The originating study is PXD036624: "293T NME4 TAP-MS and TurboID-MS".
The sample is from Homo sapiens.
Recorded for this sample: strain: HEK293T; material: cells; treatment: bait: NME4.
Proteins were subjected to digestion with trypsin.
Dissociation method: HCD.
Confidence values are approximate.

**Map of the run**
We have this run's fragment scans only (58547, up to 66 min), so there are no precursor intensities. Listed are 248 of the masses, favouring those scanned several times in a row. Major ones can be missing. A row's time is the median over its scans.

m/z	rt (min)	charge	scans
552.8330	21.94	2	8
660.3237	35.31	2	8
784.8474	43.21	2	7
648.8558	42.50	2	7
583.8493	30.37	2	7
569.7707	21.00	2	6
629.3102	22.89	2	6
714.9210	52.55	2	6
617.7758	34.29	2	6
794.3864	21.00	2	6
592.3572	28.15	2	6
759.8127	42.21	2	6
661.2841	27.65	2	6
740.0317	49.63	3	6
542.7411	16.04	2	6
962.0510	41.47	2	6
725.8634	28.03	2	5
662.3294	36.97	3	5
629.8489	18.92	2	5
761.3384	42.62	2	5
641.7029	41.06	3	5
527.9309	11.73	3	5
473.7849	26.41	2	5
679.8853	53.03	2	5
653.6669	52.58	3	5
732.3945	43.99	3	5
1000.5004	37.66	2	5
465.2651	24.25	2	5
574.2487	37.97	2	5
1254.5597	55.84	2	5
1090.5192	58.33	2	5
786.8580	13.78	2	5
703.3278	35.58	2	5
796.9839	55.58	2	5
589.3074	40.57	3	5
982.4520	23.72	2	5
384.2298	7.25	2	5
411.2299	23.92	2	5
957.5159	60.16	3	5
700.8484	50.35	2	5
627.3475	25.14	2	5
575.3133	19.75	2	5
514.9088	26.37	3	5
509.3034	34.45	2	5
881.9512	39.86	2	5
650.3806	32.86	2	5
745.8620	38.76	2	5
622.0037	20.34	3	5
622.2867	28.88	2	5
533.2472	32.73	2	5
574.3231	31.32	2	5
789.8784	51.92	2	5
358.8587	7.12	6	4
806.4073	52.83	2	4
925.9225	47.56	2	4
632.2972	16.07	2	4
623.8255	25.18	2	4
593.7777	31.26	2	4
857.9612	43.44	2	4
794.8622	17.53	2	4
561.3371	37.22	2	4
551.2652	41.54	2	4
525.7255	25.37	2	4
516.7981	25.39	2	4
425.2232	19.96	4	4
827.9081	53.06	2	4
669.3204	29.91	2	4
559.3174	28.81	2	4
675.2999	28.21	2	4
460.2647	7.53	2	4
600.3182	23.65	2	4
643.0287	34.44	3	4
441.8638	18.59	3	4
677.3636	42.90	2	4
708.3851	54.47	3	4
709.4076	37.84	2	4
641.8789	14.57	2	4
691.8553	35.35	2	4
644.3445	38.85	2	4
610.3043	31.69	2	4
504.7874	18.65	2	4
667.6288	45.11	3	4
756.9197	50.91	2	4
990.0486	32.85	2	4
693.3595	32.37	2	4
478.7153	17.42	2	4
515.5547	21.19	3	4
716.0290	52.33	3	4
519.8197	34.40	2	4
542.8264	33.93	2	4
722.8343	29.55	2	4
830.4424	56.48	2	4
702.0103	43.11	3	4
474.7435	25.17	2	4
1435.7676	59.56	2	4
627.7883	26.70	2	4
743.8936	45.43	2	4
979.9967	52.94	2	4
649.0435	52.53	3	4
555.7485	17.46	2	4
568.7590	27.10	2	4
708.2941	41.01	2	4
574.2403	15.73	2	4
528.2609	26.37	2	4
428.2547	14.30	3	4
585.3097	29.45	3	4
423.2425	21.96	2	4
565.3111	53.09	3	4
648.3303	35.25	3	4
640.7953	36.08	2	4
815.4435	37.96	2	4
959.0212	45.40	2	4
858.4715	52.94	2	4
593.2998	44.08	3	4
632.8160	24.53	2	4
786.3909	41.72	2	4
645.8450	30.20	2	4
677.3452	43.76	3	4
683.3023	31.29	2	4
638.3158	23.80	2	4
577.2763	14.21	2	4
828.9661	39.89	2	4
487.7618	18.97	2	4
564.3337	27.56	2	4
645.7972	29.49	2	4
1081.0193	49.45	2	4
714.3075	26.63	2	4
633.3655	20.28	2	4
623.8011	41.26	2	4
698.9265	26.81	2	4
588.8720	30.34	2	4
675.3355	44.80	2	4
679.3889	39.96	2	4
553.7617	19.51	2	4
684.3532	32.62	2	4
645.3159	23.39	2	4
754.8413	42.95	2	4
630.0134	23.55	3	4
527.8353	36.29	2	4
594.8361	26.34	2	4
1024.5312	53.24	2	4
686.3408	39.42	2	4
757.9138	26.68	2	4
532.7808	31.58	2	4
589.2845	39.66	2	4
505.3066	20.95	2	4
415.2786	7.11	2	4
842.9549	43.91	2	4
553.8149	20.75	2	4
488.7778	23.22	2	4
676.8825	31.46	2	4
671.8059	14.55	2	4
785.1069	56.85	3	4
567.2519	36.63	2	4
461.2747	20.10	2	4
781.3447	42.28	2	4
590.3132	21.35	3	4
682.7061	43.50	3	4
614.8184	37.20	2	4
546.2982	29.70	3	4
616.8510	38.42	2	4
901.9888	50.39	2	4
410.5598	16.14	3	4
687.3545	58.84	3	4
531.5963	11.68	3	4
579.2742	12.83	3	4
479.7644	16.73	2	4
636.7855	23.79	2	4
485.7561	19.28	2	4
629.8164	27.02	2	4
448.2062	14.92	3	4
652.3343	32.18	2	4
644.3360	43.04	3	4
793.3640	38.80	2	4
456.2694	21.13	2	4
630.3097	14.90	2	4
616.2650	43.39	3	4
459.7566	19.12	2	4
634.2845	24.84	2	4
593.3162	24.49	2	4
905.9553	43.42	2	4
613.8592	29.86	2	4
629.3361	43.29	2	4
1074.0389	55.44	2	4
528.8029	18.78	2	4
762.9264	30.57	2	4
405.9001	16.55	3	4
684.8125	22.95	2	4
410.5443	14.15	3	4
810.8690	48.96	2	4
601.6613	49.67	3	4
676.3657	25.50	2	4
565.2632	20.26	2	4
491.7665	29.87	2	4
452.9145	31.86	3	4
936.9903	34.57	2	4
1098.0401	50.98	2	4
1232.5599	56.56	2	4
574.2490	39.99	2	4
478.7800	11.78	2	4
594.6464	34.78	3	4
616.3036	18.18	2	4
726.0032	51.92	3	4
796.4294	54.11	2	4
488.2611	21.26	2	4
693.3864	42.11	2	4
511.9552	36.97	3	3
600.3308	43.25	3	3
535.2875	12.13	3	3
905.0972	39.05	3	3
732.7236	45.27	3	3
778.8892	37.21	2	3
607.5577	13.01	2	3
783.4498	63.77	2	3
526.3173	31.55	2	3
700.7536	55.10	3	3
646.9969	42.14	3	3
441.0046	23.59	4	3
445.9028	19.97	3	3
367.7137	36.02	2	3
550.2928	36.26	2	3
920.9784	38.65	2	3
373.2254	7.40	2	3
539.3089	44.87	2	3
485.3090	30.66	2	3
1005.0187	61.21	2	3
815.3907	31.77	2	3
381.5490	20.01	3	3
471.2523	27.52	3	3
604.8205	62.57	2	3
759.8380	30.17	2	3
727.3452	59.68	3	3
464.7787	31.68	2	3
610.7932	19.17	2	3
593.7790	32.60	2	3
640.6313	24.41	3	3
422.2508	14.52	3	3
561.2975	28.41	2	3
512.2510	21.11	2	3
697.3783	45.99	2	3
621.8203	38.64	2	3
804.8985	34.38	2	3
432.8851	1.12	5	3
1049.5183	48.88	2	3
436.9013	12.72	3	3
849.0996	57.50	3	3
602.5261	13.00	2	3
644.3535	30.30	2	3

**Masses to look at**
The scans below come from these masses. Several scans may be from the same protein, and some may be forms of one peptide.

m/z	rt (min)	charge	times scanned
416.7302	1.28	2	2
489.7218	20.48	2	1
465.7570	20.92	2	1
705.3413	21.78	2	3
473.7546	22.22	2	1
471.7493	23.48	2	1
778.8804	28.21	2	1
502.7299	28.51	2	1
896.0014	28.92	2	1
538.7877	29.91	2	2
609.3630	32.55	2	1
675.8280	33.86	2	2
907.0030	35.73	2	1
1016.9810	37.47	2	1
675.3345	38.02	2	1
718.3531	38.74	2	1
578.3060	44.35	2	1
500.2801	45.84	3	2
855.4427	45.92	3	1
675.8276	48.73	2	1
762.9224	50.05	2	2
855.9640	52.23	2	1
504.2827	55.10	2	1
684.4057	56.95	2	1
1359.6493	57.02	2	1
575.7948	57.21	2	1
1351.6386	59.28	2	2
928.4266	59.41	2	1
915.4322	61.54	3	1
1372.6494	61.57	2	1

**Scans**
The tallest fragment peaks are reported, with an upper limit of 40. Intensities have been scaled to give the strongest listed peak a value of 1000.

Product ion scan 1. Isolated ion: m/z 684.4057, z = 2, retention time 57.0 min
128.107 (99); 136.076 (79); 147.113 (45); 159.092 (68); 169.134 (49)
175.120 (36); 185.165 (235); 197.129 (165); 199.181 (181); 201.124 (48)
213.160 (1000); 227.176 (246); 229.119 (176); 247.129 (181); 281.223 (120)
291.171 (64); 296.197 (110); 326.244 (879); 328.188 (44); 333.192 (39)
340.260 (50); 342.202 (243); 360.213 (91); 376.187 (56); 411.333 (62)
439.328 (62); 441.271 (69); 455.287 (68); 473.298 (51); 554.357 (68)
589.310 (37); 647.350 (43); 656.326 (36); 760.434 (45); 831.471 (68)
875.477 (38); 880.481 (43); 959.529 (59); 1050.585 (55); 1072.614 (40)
Proposed peptides:
  [Delta:H(2)C(2)]-VAVLQALASTVNR 40%
Fragment annotation: 197.129 b2, 296.197 b3, 831.471 y8, 959.529 y9, 169.134 a2, 760.434 y7, 647.350 y6, 1072.614 y10, 175.120 y1

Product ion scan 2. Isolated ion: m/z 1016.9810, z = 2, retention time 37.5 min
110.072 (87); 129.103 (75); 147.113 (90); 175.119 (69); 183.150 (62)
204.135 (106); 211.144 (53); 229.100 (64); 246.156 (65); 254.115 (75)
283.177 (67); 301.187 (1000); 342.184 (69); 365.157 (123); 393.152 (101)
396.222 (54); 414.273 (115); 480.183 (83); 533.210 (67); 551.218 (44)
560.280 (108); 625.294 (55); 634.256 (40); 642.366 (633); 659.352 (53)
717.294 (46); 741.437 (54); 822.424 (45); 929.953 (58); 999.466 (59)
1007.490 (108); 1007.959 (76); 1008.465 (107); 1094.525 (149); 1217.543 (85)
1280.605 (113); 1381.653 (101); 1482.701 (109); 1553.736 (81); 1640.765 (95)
Proposed peptides:
  SSPLGQNDNSEYVPMLPGK 90%
Fragment annotation: 301.187 y3, 642.366 y6, 414.273 y4, 204.135 y2, 147.113 y1, 129.103 y1-18, 254.115 b3-18, 342.184 internal PML, 283.177 y3-18, 229.100 internal PM, 183.150 internal PL-28, 929.953 y17(2+), 625.294 internal PLGQND, 741.437 y7, 396.222 internal PLGQ, 211.144 internal PL

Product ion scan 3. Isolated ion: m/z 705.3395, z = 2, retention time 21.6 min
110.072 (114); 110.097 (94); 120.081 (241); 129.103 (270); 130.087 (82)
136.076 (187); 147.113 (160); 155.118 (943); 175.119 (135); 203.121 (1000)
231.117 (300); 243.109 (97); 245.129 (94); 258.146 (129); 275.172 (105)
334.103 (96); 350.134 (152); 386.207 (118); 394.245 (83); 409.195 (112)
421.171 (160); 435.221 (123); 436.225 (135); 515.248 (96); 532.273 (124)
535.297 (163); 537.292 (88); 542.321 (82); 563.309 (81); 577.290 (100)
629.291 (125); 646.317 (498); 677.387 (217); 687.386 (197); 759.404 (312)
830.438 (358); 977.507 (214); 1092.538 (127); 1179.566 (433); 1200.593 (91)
Proposed peptides:
  VMSDFAINQEQK 99%
Fragment annotation: 203.121 a2, 646.317 y5, 1179.566 y10, 830.438 y7, 759.404 y6, 231.117 b2, 129.103 y1-18, 120.081 imm. F, 977.507 y8, 147.113 y1, 421.171 internal SDFA, 350.134 internal SDF, 258.146 y2-17, 1092.538 y9, 629.291 y5-17, 532.273 y4, 386.207 y3-18, 275.172 y2, 243.109 internal NQ, 515.248 y4-17, 130.087 y1-17

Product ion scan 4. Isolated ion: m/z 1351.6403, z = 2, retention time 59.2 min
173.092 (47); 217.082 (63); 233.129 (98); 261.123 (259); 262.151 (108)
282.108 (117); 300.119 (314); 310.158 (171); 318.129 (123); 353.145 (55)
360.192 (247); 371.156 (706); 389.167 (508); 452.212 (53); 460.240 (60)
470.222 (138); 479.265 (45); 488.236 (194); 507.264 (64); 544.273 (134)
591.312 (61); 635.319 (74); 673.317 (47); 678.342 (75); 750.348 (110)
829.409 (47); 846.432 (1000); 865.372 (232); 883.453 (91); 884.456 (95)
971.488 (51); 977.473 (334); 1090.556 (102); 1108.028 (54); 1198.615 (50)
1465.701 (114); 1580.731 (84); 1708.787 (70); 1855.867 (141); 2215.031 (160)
Proposed peptides:
  DTTAVPYVFQDDPYLMPASSLESR 99%
Fragment annotation: 846.432 y8, 371.156 b4-18, 389.167 b4, 977.473 y9, 300.119 b3-18, 261.123 internal PY, 360.192 internal VPY, 488.236 b5, 2215.031 y19, 1855.867 y16, 470.222 b5-18, 318.129 b3, 1465.701 y13, 750.348 internal PYVFQD, 262.151 y2, 1090.556 y10, 233.129 internal PY-28, 1580.731 y14, 678.342 y6, 635.319 internal PYVFQ, 1708.787 y15, 507.264 internal PYVF, 217.082 b2, 591.312 y5, 460.240 a5, 1108.028 y19(2+), 829.409 b8-18, 173.092 internal TA

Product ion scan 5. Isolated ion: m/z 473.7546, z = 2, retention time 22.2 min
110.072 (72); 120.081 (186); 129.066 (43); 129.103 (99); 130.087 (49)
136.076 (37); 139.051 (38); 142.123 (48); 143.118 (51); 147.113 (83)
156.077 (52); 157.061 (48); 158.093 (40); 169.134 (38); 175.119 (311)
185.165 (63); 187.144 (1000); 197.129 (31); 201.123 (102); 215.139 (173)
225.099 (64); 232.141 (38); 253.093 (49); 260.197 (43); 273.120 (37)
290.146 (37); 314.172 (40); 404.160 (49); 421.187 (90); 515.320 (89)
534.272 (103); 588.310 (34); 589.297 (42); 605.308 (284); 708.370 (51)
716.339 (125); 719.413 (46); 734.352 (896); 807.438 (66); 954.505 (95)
Proposed peptides:
  [Acetyl]-GGAGFPTGLK 35%
Fragment annotation: 120.081 imm. F, 129.103 y1-18, 515.320 y5, 147.113 y1, 130.087 y1-17, 157.061 b2, 719.413 y7, 129.066 a2, 260.197 y2, 139.051 b2-18

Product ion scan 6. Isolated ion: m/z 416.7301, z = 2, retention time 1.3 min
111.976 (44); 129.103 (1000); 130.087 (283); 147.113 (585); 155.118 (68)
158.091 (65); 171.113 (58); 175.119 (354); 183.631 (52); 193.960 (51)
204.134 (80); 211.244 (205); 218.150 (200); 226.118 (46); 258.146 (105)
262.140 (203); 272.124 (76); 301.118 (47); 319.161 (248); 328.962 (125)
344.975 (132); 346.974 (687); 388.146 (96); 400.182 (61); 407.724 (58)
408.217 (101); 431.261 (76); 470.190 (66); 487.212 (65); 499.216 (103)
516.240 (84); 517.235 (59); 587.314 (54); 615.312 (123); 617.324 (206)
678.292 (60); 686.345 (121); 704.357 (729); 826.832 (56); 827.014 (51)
Proposed peptides:
  KSGENVAK 99%
Fragment annotation: 129.103 y1-18, 704.357 y7, 147.113 y1, 130.087 y1-17, 617.324 y6, 218.150 y2, 615.312 b6, 686.345 b7, 499.216 b5-17, 408.217 precursor-17(2+), 388.146 internal SGEN, 516.240 b5, 431.261 y4, 400.182 internal GENV, 407.724 precursor-18(2+), 587.314 a6

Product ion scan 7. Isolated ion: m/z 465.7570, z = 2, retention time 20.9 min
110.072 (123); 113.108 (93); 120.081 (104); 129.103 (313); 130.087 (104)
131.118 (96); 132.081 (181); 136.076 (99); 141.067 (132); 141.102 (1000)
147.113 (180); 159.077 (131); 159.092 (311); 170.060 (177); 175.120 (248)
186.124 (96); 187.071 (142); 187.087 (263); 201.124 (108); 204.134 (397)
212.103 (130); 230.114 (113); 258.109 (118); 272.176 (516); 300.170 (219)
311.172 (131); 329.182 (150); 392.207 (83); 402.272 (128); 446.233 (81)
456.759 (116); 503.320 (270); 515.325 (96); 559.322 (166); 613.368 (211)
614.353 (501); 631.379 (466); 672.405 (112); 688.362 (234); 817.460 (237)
Proposed peptides:
  DAALLEAAR with an M+1 precursor 80%
Fragment annotation: 175.120 y1, 300.170 y3-17, 559.322 y5, 187.071 b2, 159.077 a2, 258.109 b3, 230.114 a3, 672.405 y6, 446.233 y4

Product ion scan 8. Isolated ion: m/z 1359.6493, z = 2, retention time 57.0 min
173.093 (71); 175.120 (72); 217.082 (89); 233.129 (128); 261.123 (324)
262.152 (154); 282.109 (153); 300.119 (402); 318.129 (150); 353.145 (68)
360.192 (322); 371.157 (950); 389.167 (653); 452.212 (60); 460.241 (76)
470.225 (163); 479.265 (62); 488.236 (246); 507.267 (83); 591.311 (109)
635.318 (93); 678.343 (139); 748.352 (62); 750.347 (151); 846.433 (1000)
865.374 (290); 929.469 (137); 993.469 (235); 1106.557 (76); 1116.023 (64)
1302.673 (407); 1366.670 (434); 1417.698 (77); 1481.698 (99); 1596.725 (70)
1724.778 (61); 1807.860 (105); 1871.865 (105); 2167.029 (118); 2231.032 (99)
Relative to scan 4, the neutral mass is about 16.02 Da heavier. Shared peaks include that scan's b2, b3, b4, b5, y2, y5, y6 and y8. Moved by the same mass: that scan's y9 to 993.469, y10 to 1106.557, y13 to 1481.698, y14 to 1596.725, y15 to 1724.778.
Proposed peptides:
  DTTAVPYVFQDDPYLM[Oxidation]PASSLESR 90%
Fragment annotation: 846.433 y8, 371.157 b4-18, 389.167 b4, 1366.670 y12, 1302.673 y12-64, 300.119 b3-18, 261.123 internal PY, 360.192 internal VPY, 488.236 b5, 993.469 y9, 470.225 b5-18, 262.152 y2, 750.347 internal PYVFQD, 318.129 b3, 678.343 y6, 929.469 y9-64, 233.129 internal PY-28, 2167.029 y19-64, 591.311 y5, 1807.860 y16-64, 1871.865 y16, 2231.032 y19, 1481.698 y13, 635.318 internal PYVFQ, 217.082 b2, 1417.698 y13-64, 460.241 a5, 1106.557 y10, 175.120 y1, 173.093 internal TA, 1596.725 y14, 1116.023 y19(2+), 748.352 b7, 1724.778 y15

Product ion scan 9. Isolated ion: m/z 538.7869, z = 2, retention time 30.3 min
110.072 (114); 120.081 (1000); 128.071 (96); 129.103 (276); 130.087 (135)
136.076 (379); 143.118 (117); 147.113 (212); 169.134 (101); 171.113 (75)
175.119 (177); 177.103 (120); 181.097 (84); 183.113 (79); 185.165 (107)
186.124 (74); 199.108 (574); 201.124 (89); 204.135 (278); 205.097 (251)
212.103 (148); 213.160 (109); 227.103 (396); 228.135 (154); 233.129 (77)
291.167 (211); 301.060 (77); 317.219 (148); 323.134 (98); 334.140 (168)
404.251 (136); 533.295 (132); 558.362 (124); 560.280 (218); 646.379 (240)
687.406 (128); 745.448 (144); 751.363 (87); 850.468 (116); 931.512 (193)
Proposed peptides:
  [Delta:H(2)C(2)]-EAYEAGLIGK 90%
Fragment annotation: 199.108 a2, 227.103 b2, 136.076 imm. Y, 204.135 y2, 129.103 y1-18, 147.113 y1, 317.219 y3, 130.087 y1-17, 687.406 y7, 558.362 y6, 850.468 y8, 128.071 a1, 186.124 y2-18

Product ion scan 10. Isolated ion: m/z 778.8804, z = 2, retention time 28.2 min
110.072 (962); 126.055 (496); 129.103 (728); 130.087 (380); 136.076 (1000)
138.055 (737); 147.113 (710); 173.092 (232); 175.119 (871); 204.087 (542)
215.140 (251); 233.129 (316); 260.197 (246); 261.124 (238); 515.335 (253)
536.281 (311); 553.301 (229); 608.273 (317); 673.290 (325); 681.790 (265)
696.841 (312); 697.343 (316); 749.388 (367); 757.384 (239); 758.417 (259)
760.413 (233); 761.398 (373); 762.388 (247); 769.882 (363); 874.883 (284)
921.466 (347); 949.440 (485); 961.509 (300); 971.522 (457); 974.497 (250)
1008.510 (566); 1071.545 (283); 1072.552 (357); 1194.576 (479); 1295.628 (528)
Proposed peptides: unidentified

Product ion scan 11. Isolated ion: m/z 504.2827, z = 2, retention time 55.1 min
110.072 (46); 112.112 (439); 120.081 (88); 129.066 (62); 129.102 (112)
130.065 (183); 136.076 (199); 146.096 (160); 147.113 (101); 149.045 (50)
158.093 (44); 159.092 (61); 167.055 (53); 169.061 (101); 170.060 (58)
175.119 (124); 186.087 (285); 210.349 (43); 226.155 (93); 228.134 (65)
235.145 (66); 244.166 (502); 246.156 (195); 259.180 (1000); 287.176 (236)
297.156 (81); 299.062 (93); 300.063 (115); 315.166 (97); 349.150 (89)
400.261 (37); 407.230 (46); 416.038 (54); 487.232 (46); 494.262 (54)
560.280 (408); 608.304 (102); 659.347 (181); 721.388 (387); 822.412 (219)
Proposed peptides:
  [Delta:H(2)C(2)]-FIINSYPK 80%
Fragment annotation: 259.180 a2, 244.166 y2, 721.388 y6, 287.176 b2, 136.076 imm. Y, 146.096 a1, 129.102 y1-18, 608.304 y5, 147.113 y1, 315.166 internal INS, 226.155 y2-18, 120.081 imm. F, 297.156 internal INS-18, 228.134 internal IN, 494.262 y4, 407.230 y3, 400.261 b3

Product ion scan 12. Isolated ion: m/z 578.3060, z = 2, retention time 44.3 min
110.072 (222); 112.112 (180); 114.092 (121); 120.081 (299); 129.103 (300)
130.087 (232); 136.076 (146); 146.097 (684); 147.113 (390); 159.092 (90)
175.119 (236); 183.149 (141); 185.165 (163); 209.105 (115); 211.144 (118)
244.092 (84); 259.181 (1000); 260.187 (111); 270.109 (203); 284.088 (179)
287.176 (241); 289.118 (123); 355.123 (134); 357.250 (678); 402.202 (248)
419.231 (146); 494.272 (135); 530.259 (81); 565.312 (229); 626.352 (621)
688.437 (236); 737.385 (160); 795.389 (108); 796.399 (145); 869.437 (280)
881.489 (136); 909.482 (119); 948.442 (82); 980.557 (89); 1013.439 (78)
Proposed peptides:
  [Delta:H(2)C(2)]-LFDQPGDPLK 85%
Fragment annotation: 259.181 a2, 357.250 y3, 626.352 y6, 147.113 y1, 129.103 y1-18, 120.081 imm. F, 869.437 y8, 402.202 b3, 287.176 b2, 130.087 y1-17, 270.109 internal PGD, 112.112 a1, 737.385 y7-17, 183.149 internal PL-28, 211.144 internal PL, 244.092 internal DQ, 530.259 b4

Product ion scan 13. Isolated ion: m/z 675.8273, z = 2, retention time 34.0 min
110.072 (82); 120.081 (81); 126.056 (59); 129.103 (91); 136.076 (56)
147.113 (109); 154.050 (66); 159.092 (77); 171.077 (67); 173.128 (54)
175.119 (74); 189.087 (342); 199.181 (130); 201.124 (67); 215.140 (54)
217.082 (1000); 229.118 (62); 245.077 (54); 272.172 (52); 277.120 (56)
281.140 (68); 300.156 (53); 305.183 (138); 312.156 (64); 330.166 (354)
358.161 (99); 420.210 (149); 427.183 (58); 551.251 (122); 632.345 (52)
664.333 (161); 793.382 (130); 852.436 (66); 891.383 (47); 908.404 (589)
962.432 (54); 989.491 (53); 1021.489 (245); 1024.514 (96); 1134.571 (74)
Proposed peptides:
  SELLN[Deamidated]ELMDSAK 99%
Fragment annotation: 217.082 b2, 908.404 y8, 330.166 b3, 189.087 a2, 1021.489 y9, 664.333 y6, 420.210 y4, 305.183 y3, 793.382 y7, 551.251 y5, 147.113 y1, 358.161 internal LN[Deamidated]E, 129.103 y1-18, 1134.571 y10, 201.124 y2-17, 312.156 b3-18, 229.118 internal LN[Deamidated], 245.077 internal N[Deamidated]E, 891.383 y8-17

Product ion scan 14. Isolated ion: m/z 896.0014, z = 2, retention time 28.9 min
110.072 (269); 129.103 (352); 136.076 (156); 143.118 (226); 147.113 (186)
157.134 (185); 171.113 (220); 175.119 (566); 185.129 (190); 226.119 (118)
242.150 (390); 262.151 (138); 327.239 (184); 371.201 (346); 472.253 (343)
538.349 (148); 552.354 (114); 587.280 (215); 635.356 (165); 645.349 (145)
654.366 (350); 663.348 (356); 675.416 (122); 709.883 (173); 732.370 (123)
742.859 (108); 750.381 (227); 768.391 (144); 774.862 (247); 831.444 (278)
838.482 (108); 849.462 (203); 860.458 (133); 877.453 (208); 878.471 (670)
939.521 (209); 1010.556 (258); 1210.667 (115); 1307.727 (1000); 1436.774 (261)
Proposed peptides:
  AIGIEPSLATYHHIIR 99%
Fragment annotation: 1307.727 y11, 175.119 y1, 242.150 b3, 654.366 y11(2+), 110.072 imm. H, 1436.774 y12, 1010.556 y8, 143.118 internal IG-28, 171.113 internal IG, 939.521 y7, 185.129 b2, 157.134 a2, 709.883 y12-18(2+), 136.076 imm. Y, 538.349 y4, 675.416 y5, 1210.667 y10, 838.482 y6

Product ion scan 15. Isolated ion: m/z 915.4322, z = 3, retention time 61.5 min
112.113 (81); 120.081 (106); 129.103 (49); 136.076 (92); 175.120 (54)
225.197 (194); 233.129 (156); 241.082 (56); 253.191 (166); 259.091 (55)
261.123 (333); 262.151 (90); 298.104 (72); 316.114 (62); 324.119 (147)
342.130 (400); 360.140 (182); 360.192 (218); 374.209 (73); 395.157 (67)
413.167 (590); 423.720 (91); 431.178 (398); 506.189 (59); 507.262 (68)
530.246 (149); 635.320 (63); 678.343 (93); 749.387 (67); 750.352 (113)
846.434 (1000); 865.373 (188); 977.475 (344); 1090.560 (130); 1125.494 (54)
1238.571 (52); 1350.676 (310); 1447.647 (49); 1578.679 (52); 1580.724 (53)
Compared with scan 4, the neutral mass is about 42.01 Da heavier. Shared peaks include that scan's y2, y6, y8, y9, y10 and y14. Moved by the same mass: that scan's b2 to 259.091, b3 to 360.140, b4 to 431.178, b5 to 530.246.
Proposed peptides:
  [Acetyl]-DTTAVPYVFQDDPYLMPASSLESR 90%
Fragment annotation: 846.434 y8, 413.167 b4-18, 342.130 b3-18, 431.178 b4, 977.475 y9, 261.123 internal PY, 1350.676 y12, 360.192 internal VPY, 360.140 b3, 233.129 internal PY-28, 530.246 b5, 1090.560 y10, 120.081 imm. F, 678.343 y6, 136.076 imm. Y, 423.720 y8(2+), 262.151 y2, 374.209 internal PYL, 507.262 internal PYVF, 749.387 y7, 635.320 internal PYVFQ, 506.189 internal FQDD, 241.082 b2-18, 259.091 b2, 175.120 y1, 1580.724 y14

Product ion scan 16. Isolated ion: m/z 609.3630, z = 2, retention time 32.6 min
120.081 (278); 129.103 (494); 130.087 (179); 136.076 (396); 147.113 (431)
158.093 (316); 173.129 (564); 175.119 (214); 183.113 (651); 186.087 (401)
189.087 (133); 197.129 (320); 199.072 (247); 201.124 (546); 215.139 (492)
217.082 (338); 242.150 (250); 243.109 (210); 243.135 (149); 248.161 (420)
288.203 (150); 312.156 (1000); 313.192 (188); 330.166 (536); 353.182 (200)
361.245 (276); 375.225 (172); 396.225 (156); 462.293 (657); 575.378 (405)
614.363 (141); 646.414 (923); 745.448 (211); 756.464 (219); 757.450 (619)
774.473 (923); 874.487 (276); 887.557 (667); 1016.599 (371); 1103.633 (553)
Proposed peptides: unidentified
Seems to contain ions of: LSEIQALTLTK [z=2] - 147.113 y1, 201.124 b2, 248.161 y2, 330.166 b3, 361.245 y3, 462.293 y4, 575.378 y5, 646.414 y6, 774.473 y7, 887.557 y8, 1016.599 y9, 1103.633 y10

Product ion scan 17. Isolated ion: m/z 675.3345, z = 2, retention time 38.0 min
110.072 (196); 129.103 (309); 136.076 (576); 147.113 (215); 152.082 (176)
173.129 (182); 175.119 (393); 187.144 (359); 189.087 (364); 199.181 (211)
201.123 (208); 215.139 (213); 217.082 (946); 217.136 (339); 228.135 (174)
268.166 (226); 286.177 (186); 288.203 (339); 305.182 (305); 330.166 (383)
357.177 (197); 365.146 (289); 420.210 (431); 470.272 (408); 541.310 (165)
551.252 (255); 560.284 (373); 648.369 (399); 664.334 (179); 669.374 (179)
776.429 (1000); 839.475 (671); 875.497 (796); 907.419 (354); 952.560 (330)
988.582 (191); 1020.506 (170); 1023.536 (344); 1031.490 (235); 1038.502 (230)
Relative to scan 13, the neutral mass is about 0.99 Da lighter. Shared peaks include that scan's b2, b3, y1, y3, y4, y5 and y6. Moved by the same mass: that scan's y8 to 907.419, y9 to 1020.506.
Proposed peptides:
  SELLNELMDSAK 99%
Fragment annotation: 217.082 b2, 420.210 y4, 330.166 b3, 189.087 a2, 907.419 y8, 129.103 y1-18, 305.182 y3, 551.252 y5, 147.113 y1, 201.123 y2-17, 357.177 internal LNE, 664.334 y6, 1020.506 y9

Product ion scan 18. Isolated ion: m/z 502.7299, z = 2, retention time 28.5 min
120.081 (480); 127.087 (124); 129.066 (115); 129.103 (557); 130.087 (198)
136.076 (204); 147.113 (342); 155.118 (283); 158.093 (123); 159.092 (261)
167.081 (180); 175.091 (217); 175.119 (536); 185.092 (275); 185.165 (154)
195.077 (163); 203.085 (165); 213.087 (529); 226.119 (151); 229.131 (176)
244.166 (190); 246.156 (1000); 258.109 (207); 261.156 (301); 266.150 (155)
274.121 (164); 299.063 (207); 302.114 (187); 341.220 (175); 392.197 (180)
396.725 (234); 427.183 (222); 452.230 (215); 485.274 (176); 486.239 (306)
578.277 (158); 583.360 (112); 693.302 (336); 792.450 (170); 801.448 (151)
Proposed peptides:
  [Delta:H(2)C(2)]-EGVDWMNK 85%
Fragment annotation: 129.103 y1-18, 213.087 b2, 147.113 y1, 693.302 y5, 261.156 y2, 185.092 a2, 159.092 imm. W, 427.183 b4, 130.087 y1-17, 392.197 y3, 195.077 b2-18, 578.277 y4

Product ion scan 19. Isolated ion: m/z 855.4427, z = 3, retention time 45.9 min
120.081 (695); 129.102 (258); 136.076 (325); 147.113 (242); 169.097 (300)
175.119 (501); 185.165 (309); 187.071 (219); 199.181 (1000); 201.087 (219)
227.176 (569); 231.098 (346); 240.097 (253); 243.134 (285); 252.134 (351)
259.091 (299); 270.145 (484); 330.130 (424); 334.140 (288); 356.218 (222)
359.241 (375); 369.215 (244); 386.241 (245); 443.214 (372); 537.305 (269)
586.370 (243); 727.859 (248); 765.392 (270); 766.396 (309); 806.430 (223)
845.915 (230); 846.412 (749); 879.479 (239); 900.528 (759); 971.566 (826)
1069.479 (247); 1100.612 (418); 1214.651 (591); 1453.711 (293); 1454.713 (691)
Proposed peptides:
  AAYIYIRGEFYNEASNLQVAIR with an M+3 precursor 75%
  AAYIYIRGEFYN[Deamidated]EASNLQVAIR with an M+2 precursor 15%
Either deamidation, or the instrument picked a heavier isotope.
Fragment annotation (top candidate): 971.566 y9, 900.528 y8, 120.081 imm. F, 1214.651 y11, 175.119 y1, 1100.612 y10, 359.241 y3, 136.076 imm. Y, 334.140 internal GEF, 586.370 y5

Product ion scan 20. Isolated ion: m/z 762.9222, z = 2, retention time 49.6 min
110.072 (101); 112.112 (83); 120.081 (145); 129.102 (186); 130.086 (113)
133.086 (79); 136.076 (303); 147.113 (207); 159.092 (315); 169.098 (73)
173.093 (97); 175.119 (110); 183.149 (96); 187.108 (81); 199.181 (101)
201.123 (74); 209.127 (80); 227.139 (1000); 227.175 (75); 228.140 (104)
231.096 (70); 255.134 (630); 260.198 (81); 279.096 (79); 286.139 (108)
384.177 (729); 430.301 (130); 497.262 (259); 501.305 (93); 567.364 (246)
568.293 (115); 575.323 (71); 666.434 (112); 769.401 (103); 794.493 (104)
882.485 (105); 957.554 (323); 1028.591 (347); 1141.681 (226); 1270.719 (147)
Proposed peptides:
  [Delta:H(2)C(2)]-DLELAYQVHGLLK 85%
Fragment annotation: 227.139 a2, 384.177 b3, 255.134 b2, 1028.591 y9, 957.554 y8, 136.076 imm. Y, 497.262 b4, 567.364 y5, 1141.681 y10, 147.113 y1, 129.102 y1-18, 1270.719 y11, 430.301 y4, 568.293 b5, 130.086 y1-17, 666.434 y6, 794.493 y7, 110.072 imm. H, 199.181 internal LL-28, 260.198 y2, 227.175 internal LL

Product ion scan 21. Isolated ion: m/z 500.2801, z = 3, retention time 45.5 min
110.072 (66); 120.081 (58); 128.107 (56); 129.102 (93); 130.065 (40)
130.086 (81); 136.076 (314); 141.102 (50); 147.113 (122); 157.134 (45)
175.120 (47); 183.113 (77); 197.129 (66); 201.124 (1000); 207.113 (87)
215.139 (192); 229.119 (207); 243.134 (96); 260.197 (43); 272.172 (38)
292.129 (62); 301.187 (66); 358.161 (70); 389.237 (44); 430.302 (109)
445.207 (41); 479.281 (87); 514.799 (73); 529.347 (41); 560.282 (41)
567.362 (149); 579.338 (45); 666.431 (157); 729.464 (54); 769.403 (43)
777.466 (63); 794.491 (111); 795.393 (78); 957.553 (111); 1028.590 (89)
Relative to scan 20, this peptide measures about 26.01 Da lighter. Recurring here: scan 20's y1, y2, y4, y5, y6, y7, y8 and y9. Moved by the same mass: scan 20's b2 to 229.119, b3 to 358.161.
Proposed peptides:
  DLELAYQVHGLLK 99%
Fragment annotation: 201.124 a2, 136.076 imm. Y, 229.119 b2, 215.139 internal LE-28, 666.431 y6, 567.362 y5, 147.113 y1, 794.491 y7, 957.553 y8, 430.302 y4, 243.134 internal LE, 129.102 y1-18, 1028.590 y9, 479.281 y8(2+), 130.086 y1-17, 514.799 y9(2+), 358.161 b3, 110.072 imm. H, 777.466 y7-17, 292.129 internal YQ, 389.237 y7-17(2+), 260.197 y2

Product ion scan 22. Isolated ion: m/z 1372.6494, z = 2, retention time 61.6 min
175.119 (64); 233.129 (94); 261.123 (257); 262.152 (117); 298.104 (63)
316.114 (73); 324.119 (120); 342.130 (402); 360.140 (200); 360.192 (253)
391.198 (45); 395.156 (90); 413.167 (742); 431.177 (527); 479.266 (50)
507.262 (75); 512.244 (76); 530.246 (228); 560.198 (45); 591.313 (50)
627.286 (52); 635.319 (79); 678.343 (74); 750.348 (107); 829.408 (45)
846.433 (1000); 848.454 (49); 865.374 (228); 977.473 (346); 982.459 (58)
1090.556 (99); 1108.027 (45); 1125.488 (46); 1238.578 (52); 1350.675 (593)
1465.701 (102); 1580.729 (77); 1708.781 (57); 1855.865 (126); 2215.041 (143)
Same neutral mass as scan 15, in a different charge state and at about the same time. Shared peaks include scan 15's y1, y2, y6, y8, y9, y10, y12 and y14.
Proposed peptides:
  [Acetyl]-DTTAVPYVFQDDPYLMPASSLESR 85%
Fragment annotation: 846.433 y8, 413.167 b4-18, 1350.675 y12, 431.177 b4, 342.130 b3-18, 977.473 y9, 261.123 internal PY, 360.192 internal VPY, 530.246 b5, 360.140 b3, 2215.041 y19, 1855.865 y16, 262.152 y2, 750.348 internal PYVFQD, 1465.701 y13, 1090.556 y10, 233.129 internal PY-28, 635.319 internal PYVFQ, 1580.729 y14, 507.262 internal PYVF, 678.343 y6, 175.119 y1, 1708.781 y15, 591.313 y5, 391.198 y3, 1108.027 y19(2+), 829.408 y8-17

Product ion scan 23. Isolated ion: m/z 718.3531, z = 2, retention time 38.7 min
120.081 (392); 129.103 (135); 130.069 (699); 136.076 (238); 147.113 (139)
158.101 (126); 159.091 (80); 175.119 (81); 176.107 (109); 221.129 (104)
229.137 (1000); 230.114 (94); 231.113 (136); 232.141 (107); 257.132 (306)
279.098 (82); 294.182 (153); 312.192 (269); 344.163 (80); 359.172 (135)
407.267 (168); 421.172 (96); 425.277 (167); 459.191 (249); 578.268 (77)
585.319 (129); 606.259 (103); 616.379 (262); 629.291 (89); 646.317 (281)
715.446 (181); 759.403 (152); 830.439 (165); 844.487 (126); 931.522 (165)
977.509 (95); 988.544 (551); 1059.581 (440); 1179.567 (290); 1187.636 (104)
Relative to scan 3, this peptide measures about 26.03 Da heavier. Shared peaks include that scan's y1, y5, y6, y7, y8 and y10.
Proposed peptides:
  [Delta:H(2)C(2)]-VMSDFAINQEQK 90%
Fragment annotation: 229.137 a2, 120.081 imm. F, 257.132 b2, 1179.567 y10, 646.317 y5, 459.191 b4, 830.439 y7, 759.403 y6, 147.113 y1, 129.103 y1-18, 606.259 b5, 421.172 internal SDFA, 977.509 y8, 629.291 y5-17, 344.163 b3, 578.268 a5

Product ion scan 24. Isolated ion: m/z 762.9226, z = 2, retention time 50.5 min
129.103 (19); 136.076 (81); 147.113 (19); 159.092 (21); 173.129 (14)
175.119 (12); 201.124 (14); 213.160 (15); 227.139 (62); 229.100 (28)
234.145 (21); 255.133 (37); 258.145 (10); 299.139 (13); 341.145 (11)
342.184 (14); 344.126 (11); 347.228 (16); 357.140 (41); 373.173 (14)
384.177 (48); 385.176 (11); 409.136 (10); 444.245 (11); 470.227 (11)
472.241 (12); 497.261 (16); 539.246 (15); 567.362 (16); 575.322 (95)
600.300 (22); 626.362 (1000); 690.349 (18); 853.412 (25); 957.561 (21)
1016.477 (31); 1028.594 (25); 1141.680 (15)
Same precursor as scan 20. Shared peaks include that scan's b2, b3, b4, y1, y5, y8, y9 and y10.
Proposed peptides:
  [Delta:H(2)C(2)]-DLELAYQVHGLLK 70%
Fragment annotation: 136.076 imm. Y, 227.139 a2, 384.177 b3, 255.133 b2, 1028.594 y9, 957.561 y8, 129.103 y1-18, 147.113 y1, 497.261 b4, 567.362 y5, 1141.680 y10

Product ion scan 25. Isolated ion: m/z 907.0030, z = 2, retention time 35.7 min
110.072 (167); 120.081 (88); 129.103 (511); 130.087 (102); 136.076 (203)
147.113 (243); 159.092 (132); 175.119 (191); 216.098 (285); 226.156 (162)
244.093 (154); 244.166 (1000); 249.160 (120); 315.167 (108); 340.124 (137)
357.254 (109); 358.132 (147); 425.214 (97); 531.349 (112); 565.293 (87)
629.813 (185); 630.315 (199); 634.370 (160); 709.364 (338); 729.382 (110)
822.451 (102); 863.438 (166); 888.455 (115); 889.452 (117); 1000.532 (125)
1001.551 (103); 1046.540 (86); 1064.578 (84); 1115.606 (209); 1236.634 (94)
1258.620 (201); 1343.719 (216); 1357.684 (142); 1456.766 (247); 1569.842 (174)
Proposed peptides:
  KVEGTDVTGIEEVVIPK 99%
Fragment annotation: 244.166 y2, 129.103 y1-18, 1456.766 b14, 147.113 y1, 1258.620 b12, 630.315 b6, 629.813 b12(2+), 1569.842 b15, 226.156 y2-18, 1357.684 b13, 1000.532 b10, 729.382 b7, 357.254 y3, 130.087 y1-17, 565.293 b11(2+)

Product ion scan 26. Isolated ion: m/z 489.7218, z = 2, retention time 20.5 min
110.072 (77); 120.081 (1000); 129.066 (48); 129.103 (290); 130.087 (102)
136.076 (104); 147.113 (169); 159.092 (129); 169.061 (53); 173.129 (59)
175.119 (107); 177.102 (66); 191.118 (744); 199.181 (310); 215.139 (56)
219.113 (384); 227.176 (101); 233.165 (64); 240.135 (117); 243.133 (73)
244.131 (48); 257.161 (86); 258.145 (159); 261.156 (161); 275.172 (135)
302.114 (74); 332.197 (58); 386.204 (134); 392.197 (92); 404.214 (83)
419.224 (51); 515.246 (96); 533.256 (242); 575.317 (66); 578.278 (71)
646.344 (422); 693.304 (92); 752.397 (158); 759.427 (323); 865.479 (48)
Compared with scan 18, the neutral mass is about 26.02 Da lighter. Shared peaks include that scan's y1, y2, y3, y4 and y5.
Proposed peptides:
  EGVDWMNK 99%
Fragment annotation: 129.103 y1-18, 147.113 y1, 261.156 y2, 258.145 a3, 159.092 imm. W, 130.087 y1-17, 392.197 y3, 693.304 y5, 578.278 y4, 169.061 b2-18, 244.131 y2-17

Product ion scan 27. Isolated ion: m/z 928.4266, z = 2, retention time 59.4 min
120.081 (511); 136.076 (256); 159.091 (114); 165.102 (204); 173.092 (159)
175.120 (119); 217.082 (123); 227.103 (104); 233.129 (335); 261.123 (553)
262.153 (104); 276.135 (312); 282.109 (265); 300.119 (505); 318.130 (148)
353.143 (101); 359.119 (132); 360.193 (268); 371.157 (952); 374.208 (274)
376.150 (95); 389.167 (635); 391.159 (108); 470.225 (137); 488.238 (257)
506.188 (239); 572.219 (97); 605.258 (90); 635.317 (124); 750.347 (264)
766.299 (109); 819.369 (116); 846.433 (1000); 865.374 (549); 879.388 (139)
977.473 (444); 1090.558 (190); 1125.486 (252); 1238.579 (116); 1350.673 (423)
Compared with scan 4, the neutral mass is about 846.43 Da lighter. The peaks in common include that scan's y2, y8, y9 and y10.
Proposed peptides:
  FQDDPYLMPASSLESR 99%
Fragment annotation: 846.433 y8, 120.081 imm. F, 977.473 y9, 1350.673 y12, 276.135 b2, 374.208 internal PYL, 136.076 imm. Y, 506.188 b4, 1090.558 y10, 879.388 b7, 359.119 internal QDD, 175.120 y1, 766.299 b6, 391.159 b3, 262.153 y2, 376.150 internal DPY

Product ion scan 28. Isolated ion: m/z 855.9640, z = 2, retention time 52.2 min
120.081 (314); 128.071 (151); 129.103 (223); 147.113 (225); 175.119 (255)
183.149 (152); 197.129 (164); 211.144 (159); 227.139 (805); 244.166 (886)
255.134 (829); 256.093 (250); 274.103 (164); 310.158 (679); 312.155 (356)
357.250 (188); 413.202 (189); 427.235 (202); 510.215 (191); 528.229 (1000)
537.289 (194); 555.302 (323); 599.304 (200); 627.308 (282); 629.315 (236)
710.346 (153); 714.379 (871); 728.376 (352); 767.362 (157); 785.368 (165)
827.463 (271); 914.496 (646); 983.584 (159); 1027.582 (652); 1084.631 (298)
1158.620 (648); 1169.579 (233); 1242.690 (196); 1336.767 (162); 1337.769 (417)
Against scan 25, this peptide measures about 102.08 Da lighter. Shared peaks include scan 25's y1, y2 and y3. Moved by the same mass: scan 25's b6 to 528.229 (b5 here).
Proposed peptides:
  [Delta:H(2)C(2)]-VEGTDVTGIEEVVIPK 90%
Fragment annotation: 528.229 b5, 244.166 y2, 255.134 b2, 227.139 a2, 312.155 b3, 1084.631 y10, 256.093 internal GTD-18, 147.113 y1, 129.103 y1-18, 510.215 b5-18, 413.202 b4, 357.250 y3, 785.368 b8, 274.103 internal GTD, 211.144 internal IP, 983.584 y9, 767.362 b8-18, 183.149 internal IP-28

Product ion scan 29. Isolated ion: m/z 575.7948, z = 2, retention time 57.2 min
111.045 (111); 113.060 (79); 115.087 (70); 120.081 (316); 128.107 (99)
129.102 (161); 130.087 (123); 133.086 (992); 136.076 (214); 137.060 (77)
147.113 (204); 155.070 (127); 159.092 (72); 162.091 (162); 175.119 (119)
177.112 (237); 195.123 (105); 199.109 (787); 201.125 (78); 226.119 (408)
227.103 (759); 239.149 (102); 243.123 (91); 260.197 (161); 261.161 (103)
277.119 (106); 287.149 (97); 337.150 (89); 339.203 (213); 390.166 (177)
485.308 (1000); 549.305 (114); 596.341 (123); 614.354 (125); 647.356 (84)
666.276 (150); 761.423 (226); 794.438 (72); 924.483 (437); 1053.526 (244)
Proposed peptides:
  PEYFEPQIK 99%
Fragment annotation: 485.308 y4, 199.109 a2, 227.103 b2, 924.483 y7, 226.119 internal PQ, 120.081 imm. F, 1053.526 y8, 761.423 y6, 136.076 imm. Y, 339.203 internal PQI, 147.113 y1, 390.166 b3, 129.102 y1-18, 260.197 y2, 666.276 b5, 614.354 y5, 130.087 y1-17, 596.341 y5-18, 277.119 internal FE

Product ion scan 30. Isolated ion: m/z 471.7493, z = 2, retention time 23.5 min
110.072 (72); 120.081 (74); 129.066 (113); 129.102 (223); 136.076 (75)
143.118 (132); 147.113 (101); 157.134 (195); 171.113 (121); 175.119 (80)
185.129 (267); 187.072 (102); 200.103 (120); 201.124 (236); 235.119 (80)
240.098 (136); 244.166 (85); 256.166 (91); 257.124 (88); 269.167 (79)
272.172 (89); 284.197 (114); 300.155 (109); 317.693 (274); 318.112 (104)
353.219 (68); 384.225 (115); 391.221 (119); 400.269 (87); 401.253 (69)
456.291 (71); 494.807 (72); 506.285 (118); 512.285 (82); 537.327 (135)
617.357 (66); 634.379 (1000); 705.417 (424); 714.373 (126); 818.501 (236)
Proposed peptides:
  DIEEAIPR 90%
Fragment annotation: 201.124 a2, 714.373 y6, 272.172 y2, 175.119 y1, 456.291 y4

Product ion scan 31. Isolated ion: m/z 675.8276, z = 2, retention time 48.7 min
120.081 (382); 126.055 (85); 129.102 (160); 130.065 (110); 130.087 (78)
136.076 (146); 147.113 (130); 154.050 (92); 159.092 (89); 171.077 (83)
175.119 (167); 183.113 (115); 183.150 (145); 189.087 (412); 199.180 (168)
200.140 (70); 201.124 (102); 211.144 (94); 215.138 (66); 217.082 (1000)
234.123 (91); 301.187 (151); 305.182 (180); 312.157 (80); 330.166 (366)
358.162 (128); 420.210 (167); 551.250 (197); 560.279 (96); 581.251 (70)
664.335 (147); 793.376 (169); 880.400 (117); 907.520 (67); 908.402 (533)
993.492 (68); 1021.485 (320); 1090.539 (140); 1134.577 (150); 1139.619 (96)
Same precursor as scan 13, but 15 min later. Recurring here: scan 13's y3, y4, y5, y6, y7, y8, y9 and y10.
Proposed peptides:
  SELLN[Deamidated]ELMDSAK 99%
Fragment annotation: 217.082 b2, 908.402 y8, 189.087 a2, 330.166 b3, 1021.485 y9, 551.250 y5, 305.182 y3, 793.376 y7, 420.210 y4, 129.102 y1-18, 1134.577 y10, 664.335 y6, 147.113 y1, 358.162 internal LN[Deamidated]E, 201.124 y2-17, 312.157 b3-18, 130.087 y1-17, 200.140 y2-18

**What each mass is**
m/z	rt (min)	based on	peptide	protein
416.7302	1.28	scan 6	KSGENVAK	PTCD3
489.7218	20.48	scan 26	EGVDWMNK	NDUFV1
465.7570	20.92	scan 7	DAALLEAAR with an M+1 precursor (uncertain)	-
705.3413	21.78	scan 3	VMSDFAINQEQK	PTCD3
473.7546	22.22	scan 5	[Acetyl]-GGAGFPTGLK (only a guess)	NDUFV1, if the peptide is right
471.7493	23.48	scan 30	DIEEAIPR	WLS
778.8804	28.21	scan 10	unknown	-
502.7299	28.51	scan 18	[Delta:H(2)C(2)]-EGVDWMNK	NDUFV1
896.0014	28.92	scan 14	AIGIEPSLATYHHIIR	PTCD3
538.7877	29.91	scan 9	[Delta:H(2)C(2)]-EAYEAGLIGK	NDUFV1
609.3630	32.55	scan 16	unknown	-
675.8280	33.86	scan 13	SELLN[Deamidated]ELMDSAK	PTCD3
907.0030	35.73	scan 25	KVEGTDVTGIEEVVIPK	PTCD3
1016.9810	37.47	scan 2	SSPLGQNDNSEYVPMLPGK	IRS4
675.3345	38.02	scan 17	SELLNELMDSAK	PTCD3
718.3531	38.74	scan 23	[Delta:H(2)C(2)]-VMSDFAINQEQK	PTCD3
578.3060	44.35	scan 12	[Delta:H(2)C(2)]-LFDQPGDPLK	PTCD3
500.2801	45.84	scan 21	DLELAYQVHGLLK	PTCD3
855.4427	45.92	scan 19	AAYIYIRGEFYNEASNLQVAIR with an M+3 precursor (uncertain)	NDUFV1
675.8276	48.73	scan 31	SELLN[Deamidated]ELMDSAK	PTCD3
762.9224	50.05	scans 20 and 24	[Delta:H(2)C(2)]-DLELAYQVHGLLK	PTCD3
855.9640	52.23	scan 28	[Delta:H(2)C(2)]-VEGTDVTGIEEVVIPK	PTCD3
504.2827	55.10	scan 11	[Delta:H(2)C(2)]-FIINSYPK (uncertain)	PTCD3, if the peptide is right
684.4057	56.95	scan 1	[Delta:H(2)C(2)]-VAVLQALASTVNR (only a guess)	PTCD3, if the peptide is right
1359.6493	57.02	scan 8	DTTAVPYVFQDDPYLM[Oxidation]PASSLESR	PTCD3
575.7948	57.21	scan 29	PEYFEPQIK	PTCD3
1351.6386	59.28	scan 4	DTTAVPYVFQDDPYLMPASSLESR	PTCD3
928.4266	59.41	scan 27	FQDDPYLMPASSLESR	PTCD3
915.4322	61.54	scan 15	[Acetyl]-DTTAVPYVFQDDPYLMPASSLESR	PTCD3
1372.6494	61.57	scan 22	[Acetyl]-DTTAVPYVFQDDPYLMPASSLESR	PTCD3

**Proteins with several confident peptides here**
- Scans 3, 4, 6, 8, 12, 13, 14, 15, 17, 20, 21, 22, 23, 25, 27, 28, 29 and 31: 11 peptides of Small ribosomal subunit protein mS39 (PTCD3, Q96EY7). These scans cover residues 45-61, 81-104, 111-118, 142-150, 362-387, 428-440, 608-619 and 649-660 of its 689 residues. Scans 1, 11 and 24 may belong here too.
- Scans 9, 18, 19 and 26: 3 peptides of NADH dehydrogenase [ubiquinone] flavoprotein 1, mitochondrial (NDUFV1, P49821). These scans cover residues 153-184 and 387-394 of its 464 residues. Scan 5 may belong here too.